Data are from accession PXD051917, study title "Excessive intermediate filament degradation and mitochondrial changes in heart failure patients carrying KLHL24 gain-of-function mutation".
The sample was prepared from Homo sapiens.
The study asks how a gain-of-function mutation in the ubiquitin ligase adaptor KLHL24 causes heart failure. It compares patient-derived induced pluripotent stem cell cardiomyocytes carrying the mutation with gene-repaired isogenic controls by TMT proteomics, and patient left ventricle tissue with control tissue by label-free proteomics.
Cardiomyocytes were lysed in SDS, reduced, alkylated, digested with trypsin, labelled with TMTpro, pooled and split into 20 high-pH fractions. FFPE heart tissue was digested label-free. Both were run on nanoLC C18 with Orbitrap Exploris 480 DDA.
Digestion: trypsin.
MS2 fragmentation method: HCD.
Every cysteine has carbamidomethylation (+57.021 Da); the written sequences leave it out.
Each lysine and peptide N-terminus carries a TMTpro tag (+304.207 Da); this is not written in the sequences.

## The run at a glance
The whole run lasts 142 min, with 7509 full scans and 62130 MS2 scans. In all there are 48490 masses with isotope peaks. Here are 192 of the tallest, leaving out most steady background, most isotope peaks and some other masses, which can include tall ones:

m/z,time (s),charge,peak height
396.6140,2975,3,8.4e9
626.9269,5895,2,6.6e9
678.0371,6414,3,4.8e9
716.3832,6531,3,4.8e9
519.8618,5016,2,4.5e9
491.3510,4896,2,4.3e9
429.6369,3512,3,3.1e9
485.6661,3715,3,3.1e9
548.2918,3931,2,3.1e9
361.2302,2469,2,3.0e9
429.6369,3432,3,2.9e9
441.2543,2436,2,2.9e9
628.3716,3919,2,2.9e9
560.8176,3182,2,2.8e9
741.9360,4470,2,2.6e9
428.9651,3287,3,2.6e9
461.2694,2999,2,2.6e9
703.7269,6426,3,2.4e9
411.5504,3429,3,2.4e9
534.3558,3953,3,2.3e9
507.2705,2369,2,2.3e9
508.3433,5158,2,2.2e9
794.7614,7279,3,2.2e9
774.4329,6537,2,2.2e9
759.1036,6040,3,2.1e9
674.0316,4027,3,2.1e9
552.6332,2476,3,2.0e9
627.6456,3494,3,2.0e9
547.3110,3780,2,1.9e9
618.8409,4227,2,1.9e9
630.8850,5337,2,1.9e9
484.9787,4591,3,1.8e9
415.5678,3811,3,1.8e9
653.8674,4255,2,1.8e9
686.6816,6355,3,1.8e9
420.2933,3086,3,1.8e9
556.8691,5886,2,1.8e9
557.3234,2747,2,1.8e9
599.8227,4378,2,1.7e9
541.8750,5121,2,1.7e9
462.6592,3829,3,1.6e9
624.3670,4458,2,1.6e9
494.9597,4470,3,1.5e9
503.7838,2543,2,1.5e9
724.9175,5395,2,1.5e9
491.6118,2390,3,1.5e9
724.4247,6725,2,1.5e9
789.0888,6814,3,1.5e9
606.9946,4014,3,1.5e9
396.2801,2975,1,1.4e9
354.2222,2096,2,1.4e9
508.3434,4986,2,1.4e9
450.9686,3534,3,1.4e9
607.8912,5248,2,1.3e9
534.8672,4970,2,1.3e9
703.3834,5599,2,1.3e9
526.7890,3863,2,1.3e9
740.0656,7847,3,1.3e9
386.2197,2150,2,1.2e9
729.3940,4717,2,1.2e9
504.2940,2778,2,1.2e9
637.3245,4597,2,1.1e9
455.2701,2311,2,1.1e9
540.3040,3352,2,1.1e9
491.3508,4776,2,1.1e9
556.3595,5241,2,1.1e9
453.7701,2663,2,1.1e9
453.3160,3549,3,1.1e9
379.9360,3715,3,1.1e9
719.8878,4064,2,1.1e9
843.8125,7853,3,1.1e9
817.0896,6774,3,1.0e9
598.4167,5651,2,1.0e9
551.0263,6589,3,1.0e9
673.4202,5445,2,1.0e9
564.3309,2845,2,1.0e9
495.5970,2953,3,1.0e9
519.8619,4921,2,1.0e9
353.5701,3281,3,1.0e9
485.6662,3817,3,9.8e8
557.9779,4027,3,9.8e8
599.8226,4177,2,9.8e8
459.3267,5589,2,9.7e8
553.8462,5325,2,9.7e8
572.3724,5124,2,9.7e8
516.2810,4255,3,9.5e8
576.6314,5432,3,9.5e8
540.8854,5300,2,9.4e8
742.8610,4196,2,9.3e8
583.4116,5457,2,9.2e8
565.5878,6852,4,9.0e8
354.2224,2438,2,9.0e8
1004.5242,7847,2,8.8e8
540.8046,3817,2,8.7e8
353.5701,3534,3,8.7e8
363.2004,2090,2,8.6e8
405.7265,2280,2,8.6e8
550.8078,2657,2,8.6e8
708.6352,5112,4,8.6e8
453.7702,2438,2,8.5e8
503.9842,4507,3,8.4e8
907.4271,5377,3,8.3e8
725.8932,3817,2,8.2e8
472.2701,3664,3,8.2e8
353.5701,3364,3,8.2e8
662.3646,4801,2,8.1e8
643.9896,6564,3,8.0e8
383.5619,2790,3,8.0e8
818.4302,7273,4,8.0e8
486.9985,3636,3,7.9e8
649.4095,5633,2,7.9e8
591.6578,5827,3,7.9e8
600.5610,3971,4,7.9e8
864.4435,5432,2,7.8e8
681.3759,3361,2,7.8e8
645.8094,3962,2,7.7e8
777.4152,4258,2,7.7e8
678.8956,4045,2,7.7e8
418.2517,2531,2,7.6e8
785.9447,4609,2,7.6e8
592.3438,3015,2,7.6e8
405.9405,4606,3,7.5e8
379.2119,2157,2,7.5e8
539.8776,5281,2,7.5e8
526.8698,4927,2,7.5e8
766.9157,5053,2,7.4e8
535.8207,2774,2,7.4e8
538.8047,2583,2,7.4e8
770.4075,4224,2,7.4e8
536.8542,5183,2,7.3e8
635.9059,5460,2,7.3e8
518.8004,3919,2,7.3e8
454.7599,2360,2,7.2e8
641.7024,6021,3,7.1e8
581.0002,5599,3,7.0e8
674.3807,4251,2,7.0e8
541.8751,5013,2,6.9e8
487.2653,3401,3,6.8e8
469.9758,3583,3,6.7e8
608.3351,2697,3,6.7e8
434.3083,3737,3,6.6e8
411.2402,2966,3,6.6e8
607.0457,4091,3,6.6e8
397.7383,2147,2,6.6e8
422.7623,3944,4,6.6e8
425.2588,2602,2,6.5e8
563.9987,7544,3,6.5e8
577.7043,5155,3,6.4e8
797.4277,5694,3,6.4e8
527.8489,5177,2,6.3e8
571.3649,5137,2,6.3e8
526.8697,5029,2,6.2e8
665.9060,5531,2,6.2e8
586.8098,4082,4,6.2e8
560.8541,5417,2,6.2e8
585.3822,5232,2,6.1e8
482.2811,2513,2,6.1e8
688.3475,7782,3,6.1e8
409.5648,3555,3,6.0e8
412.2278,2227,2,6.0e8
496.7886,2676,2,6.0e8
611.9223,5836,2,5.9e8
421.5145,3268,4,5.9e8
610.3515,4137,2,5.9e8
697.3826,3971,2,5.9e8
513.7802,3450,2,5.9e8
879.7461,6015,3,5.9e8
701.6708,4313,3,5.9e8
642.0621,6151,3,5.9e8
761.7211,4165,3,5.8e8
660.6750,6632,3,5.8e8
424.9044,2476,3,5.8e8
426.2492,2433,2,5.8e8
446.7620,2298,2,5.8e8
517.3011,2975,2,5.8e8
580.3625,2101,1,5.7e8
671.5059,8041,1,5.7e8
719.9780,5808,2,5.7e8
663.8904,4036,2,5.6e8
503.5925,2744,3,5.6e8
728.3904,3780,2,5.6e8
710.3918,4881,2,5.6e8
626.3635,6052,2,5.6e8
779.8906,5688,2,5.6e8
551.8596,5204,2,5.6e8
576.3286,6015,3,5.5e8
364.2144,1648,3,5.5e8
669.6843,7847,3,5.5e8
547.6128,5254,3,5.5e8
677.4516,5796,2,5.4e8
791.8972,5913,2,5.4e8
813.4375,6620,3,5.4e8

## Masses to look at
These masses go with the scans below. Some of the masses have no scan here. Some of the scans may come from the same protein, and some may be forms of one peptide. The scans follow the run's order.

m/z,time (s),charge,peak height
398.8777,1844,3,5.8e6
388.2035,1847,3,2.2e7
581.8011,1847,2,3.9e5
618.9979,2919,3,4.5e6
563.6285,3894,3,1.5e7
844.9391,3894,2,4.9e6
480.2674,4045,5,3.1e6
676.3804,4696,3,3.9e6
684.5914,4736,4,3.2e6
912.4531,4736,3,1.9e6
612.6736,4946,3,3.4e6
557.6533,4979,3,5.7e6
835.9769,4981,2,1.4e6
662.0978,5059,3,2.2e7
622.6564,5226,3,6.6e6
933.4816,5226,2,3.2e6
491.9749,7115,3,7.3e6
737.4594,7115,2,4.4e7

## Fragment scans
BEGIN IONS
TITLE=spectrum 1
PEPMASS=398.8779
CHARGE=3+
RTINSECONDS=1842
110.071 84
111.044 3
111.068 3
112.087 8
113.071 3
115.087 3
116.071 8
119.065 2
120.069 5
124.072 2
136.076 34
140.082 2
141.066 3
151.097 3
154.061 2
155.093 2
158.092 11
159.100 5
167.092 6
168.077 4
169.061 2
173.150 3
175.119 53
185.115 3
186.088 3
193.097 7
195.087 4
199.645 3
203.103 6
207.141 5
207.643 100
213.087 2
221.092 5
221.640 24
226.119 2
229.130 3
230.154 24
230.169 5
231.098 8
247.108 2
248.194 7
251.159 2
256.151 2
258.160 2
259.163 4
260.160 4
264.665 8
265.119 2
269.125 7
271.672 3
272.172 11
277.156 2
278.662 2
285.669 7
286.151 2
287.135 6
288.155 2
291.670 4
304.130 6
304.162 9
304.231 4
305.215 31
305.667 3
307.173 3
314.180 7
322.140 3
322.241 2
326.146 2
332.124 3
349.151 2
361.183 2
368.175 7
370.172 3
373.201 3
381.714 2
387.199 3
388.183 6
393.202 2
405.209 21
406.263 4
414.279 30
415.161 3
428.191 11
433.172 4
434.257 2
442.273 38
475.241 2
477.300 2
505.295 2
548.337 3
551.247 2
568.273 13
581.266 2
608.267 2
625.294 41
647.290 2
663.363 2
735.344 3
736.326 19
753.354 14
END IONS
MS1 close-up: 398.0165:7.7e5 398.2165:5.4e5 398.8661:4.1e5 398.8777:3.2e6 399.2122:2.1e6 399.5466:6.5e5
Candidate peptides:
  HQGYTER - 99%
Source protein: Ufm1-specific protease 2 (UFSP2, Q9NUQ7)
Explained peaks: {"110.071": "imm H", "112.087": "imm R-17", "136.076": "imm Y", "158.092": "y1-17", "175.119": "y1", "186.088": "internal QG", "193.097": "internal GY-28", "203.103": "internal TE-28", "213.087": "internal TE-18", "221.092": "internal GY", "221.640": "b1^2+", "231.098": "internal TE", "247.108": "internal YT-18", "265.119": "internal YT", "277.156": "b2-17^2+", "285.669": "b2^2+", "286.151": "y2-18", "287.135": "y2-17", "304.130": "internal GYT-18", "304.162": "y2", "305.215": "intact tag", "305.667": "b3-17^2+", "314.180": "b3^2+", "322.140": "internal GYT", "349.151": "internal QGY", "368.175": "y6-18^2+", "387.199": "y3-18", "388.183": "y3-17", "393.202": "precursor-17^3+", "405.209": "y3", "414.279": "a1", "442.273": "b1", "551.247": "y4-17", "568.273": "y4", "608.267": "y5-17", "625.294": "y5", "735.344": "y6-18", "736.326": "y6-17", "753.354": "y6"}

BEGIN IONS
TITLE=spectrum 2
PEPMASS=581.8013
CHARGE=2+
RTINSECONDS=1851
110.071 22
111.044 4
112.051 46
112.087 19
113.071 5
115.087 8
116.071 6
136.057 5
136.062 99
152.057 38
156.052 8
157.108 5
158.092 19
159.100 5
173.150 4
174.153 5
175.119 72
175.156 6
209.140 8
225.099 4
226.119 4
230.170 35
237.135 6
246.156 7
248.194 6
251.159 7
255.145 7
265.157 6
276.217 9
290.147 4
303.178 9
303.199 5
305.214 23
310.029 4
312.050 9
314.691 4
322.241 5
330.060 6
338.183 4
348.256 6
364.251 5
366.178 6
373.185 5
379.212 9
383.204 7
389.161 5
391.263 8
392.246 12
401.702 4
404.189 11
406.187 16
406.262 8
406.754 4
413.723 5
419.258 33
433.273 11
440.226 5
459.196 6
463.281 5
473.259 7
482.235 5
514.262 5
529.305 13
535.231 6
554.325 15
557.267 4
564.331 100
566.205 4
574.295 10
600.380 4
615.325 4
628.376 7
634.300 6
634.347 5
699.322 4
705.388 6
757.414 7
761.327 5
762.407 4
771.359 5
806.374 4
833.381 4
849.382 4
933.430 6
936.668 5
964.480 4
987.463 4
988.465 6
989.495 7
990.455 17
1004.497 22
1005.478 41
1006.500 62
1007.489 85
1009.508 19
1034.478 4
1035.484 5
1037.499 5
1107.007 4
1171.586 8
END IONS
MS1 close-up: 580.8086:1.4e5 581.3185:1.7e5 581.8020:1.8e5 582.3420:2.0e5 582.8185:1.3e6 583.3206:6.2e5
Candidate peptides:
  SHVECAR - 99%
Source protein: WD40 repeat-containing protein SMU1 (SMU1, Q2TAY7)
Explained peaks: {"110.071": "imm H", "112.087": "imm R-17", "157.108": "y1-18", "158.092": "y1-17", "175.119": "y1", "246.156": "y2", "305.214": "intact tag", "364.251": "a1", "379.212": "b4^2+", "389.161": "y3-17", "392.246": "b1", "406.187": "y3", "529.305": "b2", "535.231": "y4", "600.380": "a3", "628.376": "b3", "634.300": "y5", "757.414": "b4", "771.359": "y6"}
Looks chimeric with: QNSAGPQR, 2+, precursor 581.32. Ions: y2 303.178, y6 615.325, b3 634.347, b4 705.388, b5 762.407

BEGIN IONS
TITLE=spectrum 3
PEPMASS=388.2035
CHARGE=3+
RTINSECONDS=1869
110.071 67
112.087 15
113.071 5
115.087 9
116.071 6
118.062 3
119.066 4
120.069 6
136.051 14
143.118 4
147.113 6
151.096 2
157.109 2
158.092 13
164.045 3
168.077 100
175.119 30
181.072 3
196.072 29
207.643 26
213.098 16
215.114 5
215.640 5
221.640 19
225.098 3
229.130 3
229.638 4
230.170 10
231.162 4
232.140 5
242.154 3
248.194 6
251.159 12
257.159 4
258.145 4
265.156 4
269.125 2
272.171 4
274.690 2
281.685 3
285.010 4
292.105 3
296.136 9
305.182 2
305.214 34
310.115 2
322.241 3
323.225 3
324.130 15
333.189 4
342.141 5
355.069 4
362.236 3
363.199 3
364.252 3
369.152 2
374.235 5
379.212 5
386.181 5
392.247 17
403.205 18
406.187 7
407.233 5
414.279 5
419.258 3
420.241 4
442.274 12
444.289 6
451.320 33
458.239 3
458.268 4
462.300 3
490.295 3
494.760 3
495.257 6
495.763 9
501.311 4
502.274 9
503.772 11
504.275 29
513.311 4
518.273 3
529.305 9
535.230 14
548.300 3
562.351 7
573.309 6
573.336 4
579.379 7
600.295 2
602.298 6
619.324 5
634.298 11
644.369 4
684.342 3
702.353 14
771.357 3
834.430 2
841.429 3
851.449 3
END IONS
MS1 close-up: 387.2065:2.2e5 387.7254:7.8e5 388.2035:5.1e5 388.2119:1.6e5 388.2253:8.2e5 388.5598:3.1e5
Same neutral mass as scan 2, at another charge and at about the same time. Shared peaks include that scan's b1, b2, b4^2+, y1, y3, y4, y5 and y6.
Candidate peptides:
  SHVECAR - 98%
Source protein: WD40 repeat-containing protein SMU1 (SMU1, Q2TAY7)
Explained peaks: {"110.071": "imm H", "112.087": "imm R-17", "157.109": "y1-18", "158.092": "y1-17", "175.119": "y1", "229.130": "y2-17", "265.156": "b2^2+", "305.214": "intact tag", "364.252": "a1", "379.212": "b4^2+", "386.181": "y6^2+", "392.247": "b1", "406.187": "y3", "501.311": "a2", "529.305": "b2", "535.230": "y4", "634.298": "y5", "771.357": "y6"}

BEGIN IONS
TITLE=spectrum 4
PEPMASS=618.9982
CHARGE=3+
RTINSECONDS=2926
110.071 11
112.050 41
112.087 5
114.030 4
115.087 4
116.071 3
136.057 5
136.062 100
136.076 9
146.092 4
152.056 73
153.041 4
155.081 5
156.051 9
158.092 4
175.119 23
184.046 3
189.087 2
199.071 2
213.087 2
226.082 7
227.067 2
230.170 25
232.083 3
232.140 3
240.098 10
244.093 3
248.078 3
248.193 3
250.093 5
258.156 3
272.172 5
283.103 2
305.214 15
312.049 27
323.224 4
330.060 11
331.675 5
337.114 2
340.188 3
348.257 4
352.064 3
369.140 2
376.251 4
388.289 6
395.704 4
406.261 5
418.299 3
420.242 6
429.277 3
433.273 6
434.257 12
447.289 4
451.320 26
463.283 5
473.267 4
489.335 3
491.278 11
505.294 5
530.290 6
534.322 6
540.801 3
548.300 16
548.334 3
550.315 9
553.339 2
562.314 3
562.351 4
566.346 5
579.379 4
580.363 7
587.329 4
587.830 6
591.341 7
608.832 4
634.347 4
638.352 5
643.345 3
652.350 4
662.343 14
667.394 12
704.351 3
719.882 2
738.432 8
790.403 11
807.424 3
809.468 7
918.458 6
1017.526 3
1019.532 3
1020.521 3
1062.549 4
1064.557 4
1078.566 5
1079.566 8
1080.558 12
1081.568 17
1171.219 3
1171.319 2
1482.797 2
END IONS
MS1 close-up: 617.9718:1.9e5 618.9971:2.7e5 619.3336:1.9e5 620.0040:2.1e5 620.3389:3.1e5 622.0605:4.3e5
Candidate peptides:
  EGGNQQQAASEK - 99%
Source protein: Golgin subfamily A member 4 (GOLGA4, Q13439)
Explained peaks: {"305.214": "intact tag", "406.261": "a1", "434.257": "b1", "451.320": "y1", "463.283": "a2", "473.267": "b2-18", "491.278": "b2", "530.290": "b3-18", "548.300": "b3", "562.351": "y2-18", "580.363": "y2", "634.347": "a4", "662.343": "b4", "667.394": "y3", "738.432": "y4", "790.403": "b5", "809.468": "y5", "918.458": "b6"}

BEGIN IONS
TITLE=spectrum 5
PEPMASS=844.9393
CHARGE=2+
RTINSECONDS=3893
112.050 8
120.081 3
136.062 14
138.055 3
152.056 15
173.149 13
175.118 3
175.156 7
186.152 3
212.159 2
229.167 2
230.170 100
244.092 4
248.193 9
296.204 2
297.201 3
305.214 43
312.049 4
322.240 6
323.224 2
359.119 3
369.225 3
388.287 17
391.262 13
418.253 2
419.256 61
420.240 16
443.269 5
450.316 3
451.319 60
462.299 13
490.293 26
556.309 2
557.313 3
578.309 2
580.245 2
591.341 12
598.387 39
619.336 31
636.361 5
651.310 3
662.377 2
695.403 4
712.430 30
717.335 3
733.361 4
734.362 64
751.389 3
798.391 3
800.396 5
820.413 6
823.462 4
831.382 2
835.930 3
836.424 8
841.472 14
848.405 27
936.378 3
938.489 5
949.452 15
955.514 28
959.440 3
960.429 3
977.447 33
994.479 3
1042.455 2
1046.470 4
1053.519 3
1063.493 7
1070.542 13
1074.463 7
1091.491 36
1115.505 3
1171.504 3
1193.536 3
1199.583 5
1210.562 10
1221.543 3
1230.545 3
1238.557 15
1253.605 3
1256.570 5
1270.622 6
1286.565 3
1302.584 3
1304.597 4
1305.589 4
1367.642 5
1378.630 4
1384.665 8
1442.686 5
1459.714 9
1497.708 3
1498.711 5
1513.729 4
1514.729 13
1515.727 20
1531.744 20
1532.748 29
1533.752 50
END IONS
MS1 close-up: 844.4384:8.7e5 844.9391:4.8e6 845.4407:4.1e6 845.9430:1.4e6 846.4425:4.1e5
Candidate peptides:
  NAEDNENFK - 99%
Source protein: CXXC motif containing zinc binding protein (CZIB, Q9NWV4)
Explained peaks: {"120.081": "imm F", "244.092": "internal NE", "305.214": "intact tag", "359.119": "internal EDN", "391.262": "a1", "419.256": "b1", "451.319": "y1", "462.299": "a2", "490.293": "b2", "591.341": "a3", "598.387": "y2", "619.336": "b3", "695.403": "y3-17", "712.430": "y3", "717.335": "b4-17", "734.362": "b4", "820.413": "a5", "823.462": "y4-18", "831.382": "b5-17", "835.930": "precursor-18^2+", "836.424": "precursor-17^2+", "841.472": "y4", "848.405": "b5", "938.489": "y5-17", "949.452": "a6", "955.514": "y5", "959.440": "b6-18", "960.429": "b6-17", "977.447": "b6", "1053.519": "y6-17", "1063.493": "a7", "1070.542": "y6", "1074.463": "b7-17", "1091.491": "b7", "1199.583": "y7", "1210.562": "a8", "1238.557": "b8", "1253.605": "y8-17", "1270.622": "y8"}

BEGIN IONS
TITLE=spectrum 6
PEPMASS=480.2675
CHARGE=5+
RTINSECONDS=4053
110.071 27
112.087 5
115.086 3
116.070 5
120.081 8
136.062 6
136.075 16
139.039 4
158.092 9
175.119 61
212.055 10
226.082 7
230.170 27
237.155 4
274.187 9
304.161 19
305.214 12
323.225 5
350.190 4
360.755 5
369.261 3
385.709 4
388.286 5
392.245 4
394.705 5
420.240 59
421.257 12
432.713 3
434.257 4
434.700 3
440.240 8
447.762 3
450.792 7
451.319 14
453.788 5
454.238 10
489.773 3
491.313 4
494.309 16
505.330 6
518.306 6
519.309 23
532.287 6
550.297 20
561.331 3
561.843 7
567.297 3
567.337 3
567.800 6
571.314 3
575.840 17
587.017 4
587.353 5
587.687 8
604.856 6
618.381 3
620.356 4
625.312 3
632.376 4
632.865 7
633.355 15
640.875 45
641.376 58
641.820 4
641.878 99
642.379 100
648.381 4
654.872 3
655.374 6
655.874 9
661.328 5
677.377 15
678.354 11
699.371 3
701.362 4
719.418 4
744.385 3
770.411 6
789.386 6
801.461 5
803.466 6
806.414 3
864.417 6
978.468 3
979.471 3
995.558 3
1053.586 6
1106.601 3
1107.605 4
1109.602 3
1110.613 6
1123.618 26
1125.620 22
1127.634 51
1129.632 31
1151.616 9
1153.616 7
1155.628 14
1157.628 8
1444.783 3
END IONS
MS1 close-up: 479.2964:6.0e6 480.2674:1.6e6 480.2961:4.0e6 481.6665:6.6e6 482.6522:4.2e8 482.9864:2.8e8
Candidate peptides:
  EHQAHVENLEADIKR - 90%
Source protein: Golgin subfamily A member 4 (GOLGA4, Q13439)
Explained peaks: {"110.071": "imm H", "112.087": "imm R-17", "158.092": "y1-17", "175.119": "y1", "305.214": "intact tag", "350.190": "b3^2+", "360.755": "y3^2+", "385.709": "b4^2+", "434.257": "b1", "453.788": "y5^2+", "454.238": "b5^2+", "518.306": "y6^2+", "571.314": "b2", "625.312": "b8^2+", "699.371": "b3", "770.411": "b4"}

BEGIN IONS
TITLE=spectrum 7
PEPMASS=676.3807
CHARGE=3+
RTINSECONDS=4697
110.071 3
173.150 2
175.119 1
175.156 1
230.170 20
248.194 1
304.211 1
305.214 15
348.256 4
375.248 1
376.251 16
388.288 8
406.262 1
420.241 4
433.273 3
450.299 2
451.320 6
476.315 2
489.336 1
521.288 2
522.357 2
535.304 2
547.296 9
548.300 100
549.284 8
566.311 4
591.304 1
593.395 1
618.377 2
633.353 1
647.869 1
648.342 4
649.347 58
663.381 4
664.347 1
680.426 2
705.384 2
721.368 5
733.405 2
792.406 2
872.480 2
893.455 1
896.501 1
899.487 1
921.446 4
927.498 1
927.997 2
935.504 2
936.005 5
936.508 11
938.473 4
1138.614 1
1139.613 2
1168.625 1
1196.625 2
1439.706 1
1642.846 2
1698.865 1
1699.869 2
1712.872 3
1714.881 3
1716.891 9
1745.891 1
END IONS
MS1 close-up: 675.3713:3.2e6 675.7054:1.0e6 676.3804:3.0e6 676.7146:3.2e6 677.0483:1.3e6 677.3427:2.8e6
Candidate peptides:
  ALEDRLESESAAK - 90%
Source protein: Golgin subfamily A member 4 (GOLGA4, Q13439)
Explained peaks: {"305.214": "intact tag", "348.256": "a1", "376.251": "b1", "451.320": "y1", "489.336": "b2", "522.357": "y2", "593.395": "y3", "618.377": "b3", "647.869": "y9^2+", "680.426": "y4", "705.384": "y10^2+", "733.405": "b4", "872.480": "b5-17", "896.501": "y6"}

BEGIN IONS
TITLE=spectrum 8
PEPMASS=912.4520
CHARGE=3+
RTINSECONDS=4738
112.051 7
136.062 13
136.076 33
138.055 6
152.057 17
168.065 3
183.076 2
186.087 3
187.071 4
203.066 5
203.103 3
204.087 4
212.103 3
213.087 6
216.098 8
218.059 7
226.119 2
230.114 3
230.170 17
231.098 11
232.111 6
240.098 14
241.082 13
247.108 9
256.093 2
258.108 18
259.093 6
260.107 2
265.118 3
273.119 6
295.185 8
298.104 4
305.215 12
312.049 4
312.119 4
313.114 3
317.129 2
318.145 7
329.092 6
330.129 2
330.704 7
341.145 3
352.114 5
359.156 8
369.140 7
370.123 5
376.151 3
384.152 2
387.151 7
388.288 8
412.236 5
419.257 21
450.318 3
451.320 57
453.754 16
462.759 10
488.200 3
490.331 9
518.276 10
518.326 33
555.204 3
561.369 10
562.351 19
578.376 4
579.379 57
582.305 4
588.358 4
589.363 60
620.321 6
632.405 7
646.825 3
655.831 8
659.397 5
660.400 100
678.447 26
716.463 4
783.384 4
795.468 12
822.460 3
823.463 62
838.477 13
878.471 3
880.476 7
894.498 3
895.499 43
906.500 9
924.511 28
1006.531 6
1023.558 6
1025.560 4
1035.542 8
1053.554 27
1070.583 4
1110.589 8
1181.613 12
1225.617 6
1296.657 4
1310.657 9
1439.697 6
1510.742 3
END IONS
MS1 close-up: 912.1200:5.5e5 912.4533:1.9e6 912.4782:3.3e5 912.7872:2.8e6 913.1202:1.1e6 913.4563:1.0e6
Candidate peptides:
  NVAAYTEQEEADSQGCVQK - 99%
Source protein: Golgin subfamily A member 4 (GOLGA4, Q13439)
Explained peaks: {"136.076": "imm Y", "186.087": "internal QG", "187.071": "internal AD", "203.066": "internal DS", "203.103": "internal TE-28", "213.087": "internal TE-18", "216.098": "internal SQ", "218.059": "internal GC", "230.114": "internal EQ-28", "231.098": "internal TE", "232.111": "internal CV-28", "240.098": "internal EQ-18", "241.082": "internal EE-18", "247.108": "internal YT-18", "258.108": "internal EQ", "259.093": "internal EE", "260.107": "internal CV", "265.118": "internal YT", "273.119": "internal SQG", "305.215": "intact tag", "312.119": "internal EEA-18", "317.129": "internal GCV", "330.129": "internal EEA", "341.145": "internal TEQ-18", "359.156": "internal TEQ", "369.140": "internal EQE-18", "387.151": "internal EQE", "419.257": "b1", "451.320": "y1", "488.200": "internal TEQE", "490.331": "a2", "518.326": "b2", "561.369": "a3", "562.351": "y2-17", "579.379": "y2", "589.363": "b3", "632.405": "a4", "660.400": "b4", "678.447": "y3", "795.468": "a5", "823.463": "b5", "838.477": "y4", "878.471": "y5-17", "895.499": "y5", "906.500": "b6-18", "924.511": "b6", "1006.531": "y6-17", "1023.558": "y6", "1025.560": "a7", "1035.542": "b7-18", "1053.554": "b7", "1110.589": "y7", "1181.613": "b8", "1225.617": "y8", "1296.657": "y9", "1310.657": "b9", "1439.697": "b10", "1510.742": "b11"}

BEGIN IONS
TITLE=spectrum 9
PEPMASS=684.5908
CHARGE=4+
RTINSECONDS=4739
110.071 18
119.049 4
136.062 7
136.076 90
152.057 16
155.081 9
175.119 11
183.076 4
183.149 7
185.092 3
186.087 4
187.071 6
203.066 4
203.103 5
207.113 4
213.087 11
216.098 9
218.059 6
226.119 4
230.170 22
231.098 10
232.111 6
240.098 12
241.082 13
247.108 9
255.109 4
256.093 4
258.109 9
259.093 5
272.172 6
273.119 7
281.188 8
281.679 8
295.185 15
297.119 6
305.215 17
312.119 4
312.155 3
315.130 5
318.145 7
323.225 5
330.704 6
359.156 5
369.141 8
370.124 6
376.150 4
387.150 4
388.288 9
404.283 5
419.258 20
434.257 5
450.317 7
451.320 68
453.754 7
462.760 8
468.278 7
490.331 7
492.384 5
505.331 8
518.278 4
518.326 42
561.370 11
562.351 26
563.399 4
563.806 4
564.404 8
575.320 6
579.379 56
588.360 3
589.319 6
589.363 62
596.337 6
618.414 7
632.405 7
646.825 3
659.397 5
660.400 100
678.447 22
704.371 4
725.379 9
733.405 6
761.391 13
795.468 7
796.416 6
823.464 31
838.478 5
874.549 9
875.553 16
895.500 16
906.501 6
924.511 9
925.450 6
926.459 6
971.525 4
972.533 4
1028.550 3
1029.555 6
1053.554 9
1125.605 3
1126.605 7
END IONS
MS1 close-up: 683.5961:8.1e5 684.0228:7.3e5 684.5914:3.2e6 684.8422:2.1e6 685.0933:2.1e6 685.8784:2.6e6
The same neutral mass as scan 8, at another charge and at about the same time. Recurring here: that scan's b5, b6, b7, y1, y2, y3, y4 and y5.
Candidate peptides:
  NVAAYTEQEEADSQGCVQK - 99%
Source protein: Golgin subfamily A member 4 (GOLGA4, Q13439)
Explained peaks: {"136.076": "imm Y", "186.087": "internal QG", "187.071": "internal AD", "203.066": "internal DS", "203.103": "internal TE-28", "213.087": "internal TE-18", "216.098": "internal SQ", "218.059": "internal GC", "231.098": "internal TE", "240.098": "internal EQ-18", "241.082": "internal EE-18", "255.109": "internal SQG-18", "258.109": "internal EQ", "259.093": "internal EE", "273.119": "internal SQG", "281.679": "y2-17^2+", "305.215": "intact tag", "359.156": "internal TEQ", "369.141": "internal EQE-18", "387.150": "internal EQE", "419.258": "b1", "451.320": "y1", "490.331": "a2", "518.326": "b2", "561.370": "a3", "562.351": "y2-17", "579.379": "y2", "589.363": "b3", "632.405": "a4", "660.400": "b4", "678.447": "y3", "795.468": "a5", "823.464": "b5", "838.478": "y4", "895.500": "y5", "906.501": "b6-18", "924.511": "b6", "1053.554": "b7"}

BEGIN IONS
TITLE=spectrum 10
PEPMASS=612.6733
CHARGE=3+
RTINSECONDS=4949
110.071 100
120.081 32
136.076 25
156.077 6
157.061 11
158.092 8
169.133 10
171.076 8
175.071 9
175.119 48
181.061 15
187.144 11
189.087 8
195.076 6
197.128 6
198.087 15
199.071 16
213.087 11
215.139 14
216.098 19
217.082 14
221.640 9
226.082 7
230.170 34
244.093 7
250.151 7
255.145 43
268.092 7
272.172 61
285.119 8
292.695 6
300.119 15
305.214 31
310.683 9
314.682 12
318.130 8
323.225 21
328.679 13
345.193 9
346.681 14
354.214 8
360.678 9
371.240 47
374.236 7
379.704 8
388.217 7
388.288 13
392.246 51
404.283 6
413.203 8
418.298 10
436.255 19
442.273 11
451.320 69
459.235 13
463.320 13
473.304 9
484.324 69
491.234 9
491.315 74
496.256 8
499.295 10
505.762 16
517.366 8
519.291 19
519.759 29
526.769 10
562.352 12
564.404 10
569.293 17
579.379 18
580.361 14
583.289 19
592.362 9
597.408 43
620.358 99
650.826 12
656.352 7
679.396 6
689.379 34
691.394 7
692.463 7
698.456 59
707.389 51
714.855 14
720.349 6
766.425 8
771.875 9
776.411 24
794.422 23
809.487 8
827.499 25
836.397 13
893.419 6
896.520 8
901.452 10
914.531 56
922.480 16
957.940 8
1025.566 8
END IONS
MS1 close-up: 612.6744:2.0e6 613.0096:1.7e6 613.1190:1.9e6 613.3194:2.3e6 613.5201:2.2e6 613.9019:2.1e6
Candidate peptides:
  SVESSQSETLIVPR - 99%
Source protein: Golgin subfamily A member 4 (GOLGA4, Q13439)
Explained peaks: {"157.061": "internal SS-18", "158.092": "y1-17", "169.133": "internal VP-28", "175.071": "internal SS", "175.119": "y1", "187.144": "internal TL-28", "189.087": "internal ES-28", "197.128": "internal VP", "198.087": "internal SQ-18", "199.071": "internal ES-18", "215.139": "internal TL", "216.098": "internal SQ", "217.082": "internal ES", "255.145": "y2-17", "272.172": "y2", "300.119": "internal SET-18", "305.214": "intact tag", "318.130": "internal SET", "354.214": "y3-17", "371.240": "y3", "392.246": "b1", "463.320": "a2", "473.304": "b2-18", "484.324": "y4", "491.315": "b2", "592.362": "a3", "597.408": "y5", "620.358": "b3", "679.396": "a4", "689.379": "b4-18", "698.456": "y6", "707.389": "b4", "766.425": "a5", "776.411": "b5-18", "794.422": "b5", "809.487": "y7-18", "827.499": "y7", "896.520": "y8-18", "914.531": "y8", "922.480": "b6", "1025.566": "y9-17"}

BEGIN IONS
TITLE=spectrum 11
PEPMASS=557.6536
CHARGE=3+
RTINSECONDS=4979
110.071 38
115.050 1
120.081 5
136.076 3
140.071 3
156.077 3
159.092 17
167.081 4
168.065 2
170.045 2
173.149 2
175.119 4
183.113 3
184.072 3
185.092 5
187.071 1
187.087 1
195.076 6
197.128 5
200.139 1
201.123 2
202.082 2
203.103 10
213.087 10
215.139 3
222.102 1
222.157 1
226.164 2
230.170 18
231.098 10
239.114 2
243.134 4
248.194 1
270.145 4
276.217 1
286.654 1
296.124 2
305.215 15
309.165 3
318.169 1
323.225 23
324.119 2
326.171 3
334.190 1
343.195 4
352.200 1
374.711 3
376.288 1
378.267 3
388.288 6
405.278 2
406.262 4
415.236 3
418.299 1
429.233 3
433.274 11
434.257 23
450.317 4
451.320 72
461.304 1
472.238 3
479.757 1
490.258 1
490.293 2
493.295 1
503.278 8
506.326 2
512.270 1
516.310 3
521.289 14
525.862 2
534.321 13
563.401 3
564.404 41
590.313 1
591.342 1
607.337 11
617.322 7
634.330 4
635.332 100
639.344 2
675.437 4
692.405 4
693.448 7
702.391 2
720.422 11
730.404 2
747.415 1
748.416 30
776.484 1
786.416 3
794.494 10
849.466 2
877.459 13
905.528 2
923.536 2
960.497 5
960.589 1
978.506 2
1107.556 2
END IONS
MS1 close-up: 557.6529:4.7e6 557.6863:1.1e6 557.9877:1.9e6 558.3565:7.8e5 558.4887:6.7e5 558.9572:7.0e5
Candidate peptides:
  ESNLETELK - 99%
Source protein: Golgin subfamily A member 4 (GOLGA4, Q13439)
Explained peaks: {"184.072": "internal SN-18", "202.082": "internal SN", "203.103": "internal ET-28", "213.087": "internal ET-18", "215.139": "internal LE-28", "226.164": "y1^2+", "231.098": "internal ET", "243.134": "internal LE", "305.215": "intact tag", "406.262": "a1", "434.257": "b1", "451.320": "y1", "493.295": "a2", "503.278": "b2-18", "521.289": "b2", "564.404": "y2", "607.337": "a3", "617.322": "b3-18", "635.332": "b3", "675.437": "y3-18", "693.448": "y3", "720.422": "a4", "730.404": "b4-18", "748.416": "b4", "776.484": "y4-18", "794.494": "y4", "849.466": "a5", "877.459": "b5", "905.528": "y5-18", "923.536": "y5", "960.497": "b6-18", "978.506": "b6", "1107.556": "b7"}

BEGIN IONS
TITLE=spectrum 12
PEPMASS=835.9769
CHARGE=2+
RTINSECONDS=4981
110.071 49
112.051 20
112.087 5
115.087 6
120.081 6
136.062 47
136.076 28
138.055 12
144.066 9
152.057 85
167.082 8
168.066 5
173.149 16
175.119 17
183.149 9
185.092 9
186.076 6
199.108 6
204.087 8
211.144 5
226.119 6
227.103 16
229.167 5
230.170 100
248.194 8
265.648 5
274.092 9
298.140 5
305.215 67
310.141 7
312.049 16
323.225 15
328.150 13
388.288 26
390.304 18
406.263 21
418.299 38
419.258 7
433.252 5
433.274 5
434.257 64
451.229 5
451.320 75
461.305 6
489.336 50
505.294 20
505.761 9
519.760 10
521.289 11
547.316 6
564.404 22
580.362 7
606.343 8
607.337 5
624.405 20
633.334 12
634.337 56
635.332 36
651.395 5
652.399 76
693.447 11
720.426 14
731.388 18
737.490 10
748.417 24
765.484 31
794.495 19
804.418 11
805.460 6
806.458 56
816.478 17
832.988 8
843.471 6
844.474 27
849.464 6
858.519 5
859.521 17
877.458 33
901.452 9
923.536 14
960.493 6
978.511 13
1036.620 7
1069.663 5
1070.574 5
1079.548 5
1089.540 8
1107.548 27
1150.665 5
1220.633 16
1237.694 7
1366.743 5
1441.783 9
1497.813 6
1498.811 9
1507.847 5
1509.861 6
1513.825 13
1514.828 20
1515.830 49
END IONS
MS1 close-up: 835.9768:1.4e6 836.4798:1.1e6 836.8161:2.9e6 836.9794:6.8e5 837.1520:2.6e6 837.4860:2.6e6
Same neutral mass as scan 11, in a different charge state and at about the same time. Shared peaks include that scan's b5, b6, b7, y1, y2, y3, y4 and y5.
Candidate peptides:
  ESNLETELK - 99%
Source protein: Golgin subfamily A member 4 (GOLGA4, Q13439)
Explained peaks: {"305.215": "intact tag", "406.263": "a1", "434.257": "b1", "451.320": "y1", "521.289": "b2", "564.404": "y2", "607.337": "a3", "635.332": "b3", "693.447": "y3", "720.426": "a4", "731.388": "b4-17", "748.417": "b4", "794.495": "y4", "849.464": "a5", "877.458": "b5", "923.536": "y5", "960.493": "b6-18", "978.511": "b6", "1036.620": "y6", "1079.548": "a7", "1089.540": "b7-18", "1107.548": "b7", "1150.665": "y7", "1220.633": "b8", "1237.694": "y8"}

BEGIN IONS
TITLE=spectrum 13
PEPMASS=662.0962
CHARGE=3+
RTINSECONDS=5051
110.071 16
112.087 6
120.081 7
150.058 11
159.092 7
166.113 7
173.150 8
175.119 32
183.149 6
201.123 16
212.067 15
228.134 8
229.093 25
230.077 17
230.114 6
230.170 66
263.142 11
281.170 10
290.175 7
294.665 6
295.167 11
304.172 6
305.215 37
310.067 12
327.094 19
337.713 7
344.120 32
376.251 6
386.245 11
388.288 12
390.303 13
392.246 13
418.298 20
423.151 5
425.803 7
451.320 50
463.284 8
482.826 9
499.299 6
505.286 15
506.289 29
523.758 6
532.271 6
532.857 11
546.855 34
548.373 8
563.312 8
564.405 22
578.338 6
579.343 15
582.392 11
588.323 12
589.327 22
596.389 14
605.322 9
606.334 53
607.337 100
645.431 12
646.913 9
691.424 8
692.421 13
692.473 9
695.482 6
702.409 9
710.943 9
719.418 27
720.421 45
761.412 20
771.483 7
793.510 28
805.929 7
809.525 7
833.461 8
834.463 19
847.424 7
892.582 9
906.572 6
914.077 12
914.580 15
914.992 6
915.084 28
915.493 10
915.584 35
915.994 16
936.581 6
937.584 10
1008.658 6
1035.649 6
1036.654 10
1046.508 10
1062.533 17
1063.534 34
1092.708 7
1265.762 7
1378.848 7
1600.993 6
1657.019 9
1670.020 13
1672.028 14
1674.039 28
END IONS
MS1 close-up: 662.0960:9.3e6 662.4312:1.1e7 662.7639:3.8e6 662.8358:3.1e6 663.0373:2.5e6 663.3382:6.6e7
Candidate peptides:
  LKNQVTQLK - 99%
Source protein: C-1-tetrahydrofolate synthase, cytoplasmic (MTHFD1, P11586)
Explained peaks: {"305.215": "intact tag", "390.303": "a1", "418.298": "b1", "425.803": "b2^2+", "451.320": "y1", "482.826": "b3^2+", "546.855": "b4^2+", "564.405": "y2", "596.389": "b5^2+", "646.913": "b6^2+", "710.943": "b7^2+", "793.510": "y4", "892.582": "y5", "1092.708": "b4"}

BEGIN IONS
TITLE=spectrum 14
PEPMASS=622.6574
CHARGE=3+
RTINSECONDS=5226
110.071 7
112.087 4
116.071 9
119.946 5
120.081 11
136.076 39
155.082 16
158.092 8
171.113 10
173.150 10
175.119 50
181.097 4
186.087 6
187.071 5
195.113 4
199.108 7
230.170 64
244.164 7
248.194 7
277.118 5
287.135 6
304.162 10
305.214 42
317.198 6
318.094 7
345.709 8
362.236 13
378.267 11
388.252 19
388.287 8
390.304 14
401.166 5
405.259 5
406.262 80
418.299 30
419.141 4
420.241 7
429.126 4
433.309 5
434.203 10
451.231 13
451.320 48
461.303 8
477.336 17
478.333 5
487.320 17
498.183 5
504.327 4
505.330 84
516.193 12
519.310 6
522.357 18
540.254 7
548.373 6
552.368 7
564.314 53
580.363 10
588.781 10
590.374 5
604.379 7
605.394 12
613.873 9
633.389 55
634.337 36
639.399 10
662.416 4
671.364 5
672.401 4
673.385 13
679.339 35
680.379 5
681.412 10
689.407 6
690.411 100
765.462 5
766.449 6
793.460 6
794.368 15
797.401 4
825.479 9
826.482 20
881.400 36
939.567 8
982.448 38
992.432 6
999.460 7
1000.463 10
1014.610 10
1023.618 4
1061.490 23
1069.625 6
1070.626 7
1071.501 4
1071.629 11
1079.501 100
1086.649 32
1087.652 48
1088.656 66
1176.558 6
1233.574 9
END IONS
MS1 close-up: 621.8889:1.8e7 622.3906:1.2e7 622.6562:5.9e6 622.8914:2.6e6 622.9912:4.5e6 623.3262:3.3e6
Candidate peptides:
  TVQGPPTSDDIFER - 99%
Source protein: Ornithine aminotransferase, mitochondrial (OAT, P04181)
Explained peaks: {"112.087": "imm R-17", "120.081": "imm F", "155.082": "internal GP", "158.092": "y1-17", "171.113": "internal PT-28", "175.119": "y1", "181.097": "internal PT-18", "186.087": "internal QG", "195.113": "internal PP", "199.108": "internal PT", "277.118": "internal FE", "287.135": "y2-17", "304.162": "y2", "305.214": "intact tag", "318.094": "internal SDD", "378.267": "a1", "401.166": "internal PTSD", "406.262": "b1", "419.141": "internal TSDD", "434.203": "y3-17", "451.231": "y3", "477.336": "a2", "487.320": "b2-18", "505.330": "b2", "516.193": "internal PTSDD", "540.254": "y9^2+", "564.314": "y4", "588.781": "y10^2+", "605.394": "a3", "633.389": "b3", "662.416": "a4", "672.401": "b4-18", "673.385": "b4-17", "679.339": "y5", "690.411": "b4", "794.368": "y6", "881.400": "y7", "982.448": "y8", "1061.490": "y9-18", "1079.501": "y9", "1176.558": "y10", "1233.574": "y11"}
Looks chimeric with: DVDYSDALTEK, 3+, precursor 622.00. Ions: y1 451.320, b2 519.310, y2 580.363, b3 634.337, y3 681.412, b4 797.401, b6 999.460

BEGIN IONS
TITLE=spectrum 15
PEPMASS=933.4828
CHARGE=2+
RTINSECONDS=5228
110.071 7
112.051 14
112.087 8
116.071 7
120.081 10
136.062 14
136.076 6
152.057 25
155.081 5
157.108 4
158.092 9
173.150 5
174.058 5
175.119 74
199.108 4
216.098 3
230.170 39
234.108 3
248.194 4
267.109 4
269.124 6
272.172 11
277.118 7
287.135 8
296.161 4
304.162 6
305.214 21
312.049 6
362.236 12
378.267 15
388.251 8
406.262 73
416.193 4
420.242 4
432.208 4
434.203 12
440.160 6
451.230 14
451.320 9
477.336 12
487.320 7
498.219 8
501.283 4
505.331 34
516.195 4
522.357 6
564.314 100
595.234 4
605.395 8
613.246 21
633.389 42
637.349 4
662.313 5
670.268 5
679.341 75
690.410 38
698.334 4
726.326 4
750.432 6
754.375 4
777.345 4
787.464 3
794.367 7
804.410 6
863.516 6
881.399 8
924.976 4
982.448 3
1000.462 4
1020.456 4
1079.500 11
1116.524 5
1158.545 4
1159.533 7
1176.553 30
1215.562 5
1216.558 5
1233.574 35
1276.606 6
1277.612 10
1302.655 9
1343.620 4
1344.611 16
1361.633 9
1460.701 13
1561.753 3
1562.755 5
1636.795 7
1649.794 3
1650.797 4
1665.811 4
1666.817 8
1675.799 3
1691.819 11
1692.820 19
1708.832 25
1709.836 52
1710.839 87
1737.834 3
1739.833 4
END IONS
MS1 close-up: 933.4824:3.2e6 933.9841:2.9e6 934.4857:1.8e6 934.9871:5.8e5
Same neutral mass as scan 14, at another charge and at about the same time. Shared peaks include scan 14's y4, y5, y6, y7, y8, y9, y10 and y11.
Candidate peptides:
  TVQGPPTSDDIFER - 99%
Source protein: Ornithine aminotransferase, mitochondrial (OAT, P04181)
Explained peaks: {"112.087": "imm R-17", "120.081": "imm F", "155.081": "internal GP", "157.108": "y1-18", "158.092": "y1-17", "175.119": "y1", "199.108": "internal PT", "277.118": "internal FE", "287.135": "y2-17", "296.161": "internal PPT", "304.162": "y2", "305.214": "intact tag", "378.267": "a1", "406.262": "b1", "434.203": "y3-17", "451.230": "y3", "477.336": "a2", "487.320": "b2-18", "498.219": "internal PPTSD", "505.331": "b2", "516.195": "internal PTSDD", "564.314": "y4", "605.395": "a3", "613.246": "internal PPTSDD", "633.389": "b3", "662.313": "y5-17", "679.341": "y5", "690.410": "b4", "777.345": "y6-17", "787.464": "b5", "794.367": "y6", "881.399": "y7", "924.976": "precursor-17^2+", "982.448": "y8", "1079.500": "y9", "1158.545": "y10-18", "1159.533": "y10-17", "1176.553": "y10", "1215.562": "y11-18", "1216.558": "y11-17", "1233.574": "y11", "1302.655": "b10", "1343.620": "y12-18", "1344.611": "y12-17", "1361.633": "y12", "1460.701": "y13"}

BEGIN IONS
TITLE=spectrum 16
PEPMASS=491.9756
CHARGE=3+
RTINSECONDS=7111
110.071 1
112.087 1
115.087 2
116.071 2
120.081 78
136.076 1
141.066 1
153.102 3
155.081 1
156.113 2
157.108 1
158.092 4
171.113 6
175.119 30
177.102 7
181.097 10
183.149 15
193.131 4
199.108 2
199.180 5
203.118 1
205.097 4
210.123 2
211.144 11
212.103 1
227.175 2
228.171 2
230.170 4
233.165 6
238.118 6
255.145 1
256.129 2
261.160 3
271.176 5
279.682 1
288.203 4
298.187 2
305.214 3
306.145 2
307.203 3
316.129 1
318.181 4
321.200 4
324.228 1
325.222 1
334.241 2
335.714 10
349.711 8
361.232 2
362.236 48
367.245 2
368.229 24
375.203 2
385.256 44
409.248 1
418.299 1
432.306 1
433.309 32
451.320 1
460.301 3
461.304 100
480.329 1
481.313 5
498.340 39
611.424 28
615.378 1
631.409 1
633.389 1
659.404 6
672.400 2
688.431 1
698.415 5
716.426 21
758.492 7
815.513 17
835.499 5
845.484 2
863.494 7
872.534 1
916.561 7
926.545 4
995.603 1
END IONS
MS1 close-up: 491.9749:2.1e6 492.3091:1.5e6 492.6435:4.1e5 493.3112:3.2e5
Candidate peptides:
  GVPTGFILPIR - 99%
Source protein: C-1-tetrahydrofolate synthase, cytoplasmic (MTHFD1, P11586)
Explained peaks: {"112.087": "imm R-17", "120.081": "imm F", "157.108": "y1-18", "158.092": "y1-17", "171.113": "internal PT-28", "175.119": "y1", "177.102": "internal GF-28", "181.097": "internal PT-18", "183.149": "internal LP-28", "193.131": "y3^2+", "199.108": "internal PT", "199.180": "internal IL-28", "205.097": "internal GF", "211.144": "internal LP", "227.175": "internal IL", "233.165": "internal FI-28", "238.118": "internal PTG-18", "256.129": "internal PTG", "261.160": "internal FI", "271.176": "y2-17", "288.203": "y2", "305.214": "intact tag", "306.145": "internal TGF", "318.181": "internal GFI", "324.228": "internal ILP", "334.241": "a1", "362.236": "b1", "367.245": "y3-18", "368.229": "y3-17", "385.256": "y3", "433.309": "a2", "461.304": "b2", "480.329": "y4-18", "481.313": "y4-17", "498.340": "y4", "611.424": "y5", "631.409": "a4", "659.404": "b4", "688.431": "a5", "698.415": "b5-18", "716.426": "b5", "758.492": "y6", "815.513": "y7", "835.499": "a6", "845.484": "b6-18", "863.494": "b6", "916.561": "y8", "995.603": "y9-18"}

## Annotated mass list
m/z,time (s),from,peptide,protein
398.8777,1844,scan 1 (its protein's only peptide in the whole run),HQGYTER,UFSP2 (rests on one peptide)
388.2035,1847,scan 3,SHVECAR,SMU1
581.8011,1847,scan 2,SHVECAR,SMU1
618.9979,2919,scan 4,EGGNQQQAASEK,GOLGA4
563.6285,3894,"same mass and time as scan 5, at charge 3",NAEDNENFK,CZIB
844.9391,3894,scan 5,NAEDNENFK,CZIB
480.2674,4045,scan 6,EHQAHVENLEADIKR,GOLGA4
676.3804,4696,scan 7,ALEDRLESESAAK,GOLGA4
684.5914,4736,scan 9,NVAAYTEQEEADSQGCVQK,GOLGA4
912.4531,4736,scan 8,NVAAYTEQEEADSQGCVQK,GOLGA4
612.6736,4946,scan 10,SVESSQSETLIVPR,GOLGA4
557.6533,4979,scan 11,ESNLETELK,GOLGA4
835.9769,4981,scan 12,ESNLETELK,GOLGA4
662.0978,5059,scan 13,LKNQVTQLK,MTHFD1
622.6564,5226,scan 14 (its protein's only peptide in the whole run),TVQGPPTSDDIFER,OAT (rests on one peptide)
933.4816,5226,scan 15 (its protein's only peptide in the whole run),TVQGPPTSDDIFER,OAT (rests on one peptide)
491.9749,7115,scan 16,GVPTGFILPIR,MTHFD1
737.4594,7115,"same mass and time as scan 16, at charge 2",GVPTGFILPIR,MTHFD1

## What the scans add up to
- Scans 4, 6, 7, 8, 9, 10, 11 and 12: 6 peptides of Golgin subfamily A member 4 (GOLGA4, Q13439). These scans cover residues 774-788, 1326-1337, 1513-1521, 1624-1636, 1697-1710 and 1714-1732 of its 2230 residues.
- Scans 13 and 16: 2 peptides of C-1-tetrahydrofolate synthase, cytoplasmic (MTHFD1, P11586). These scans cover residues 20-28 and 879-889 of its 935 residues.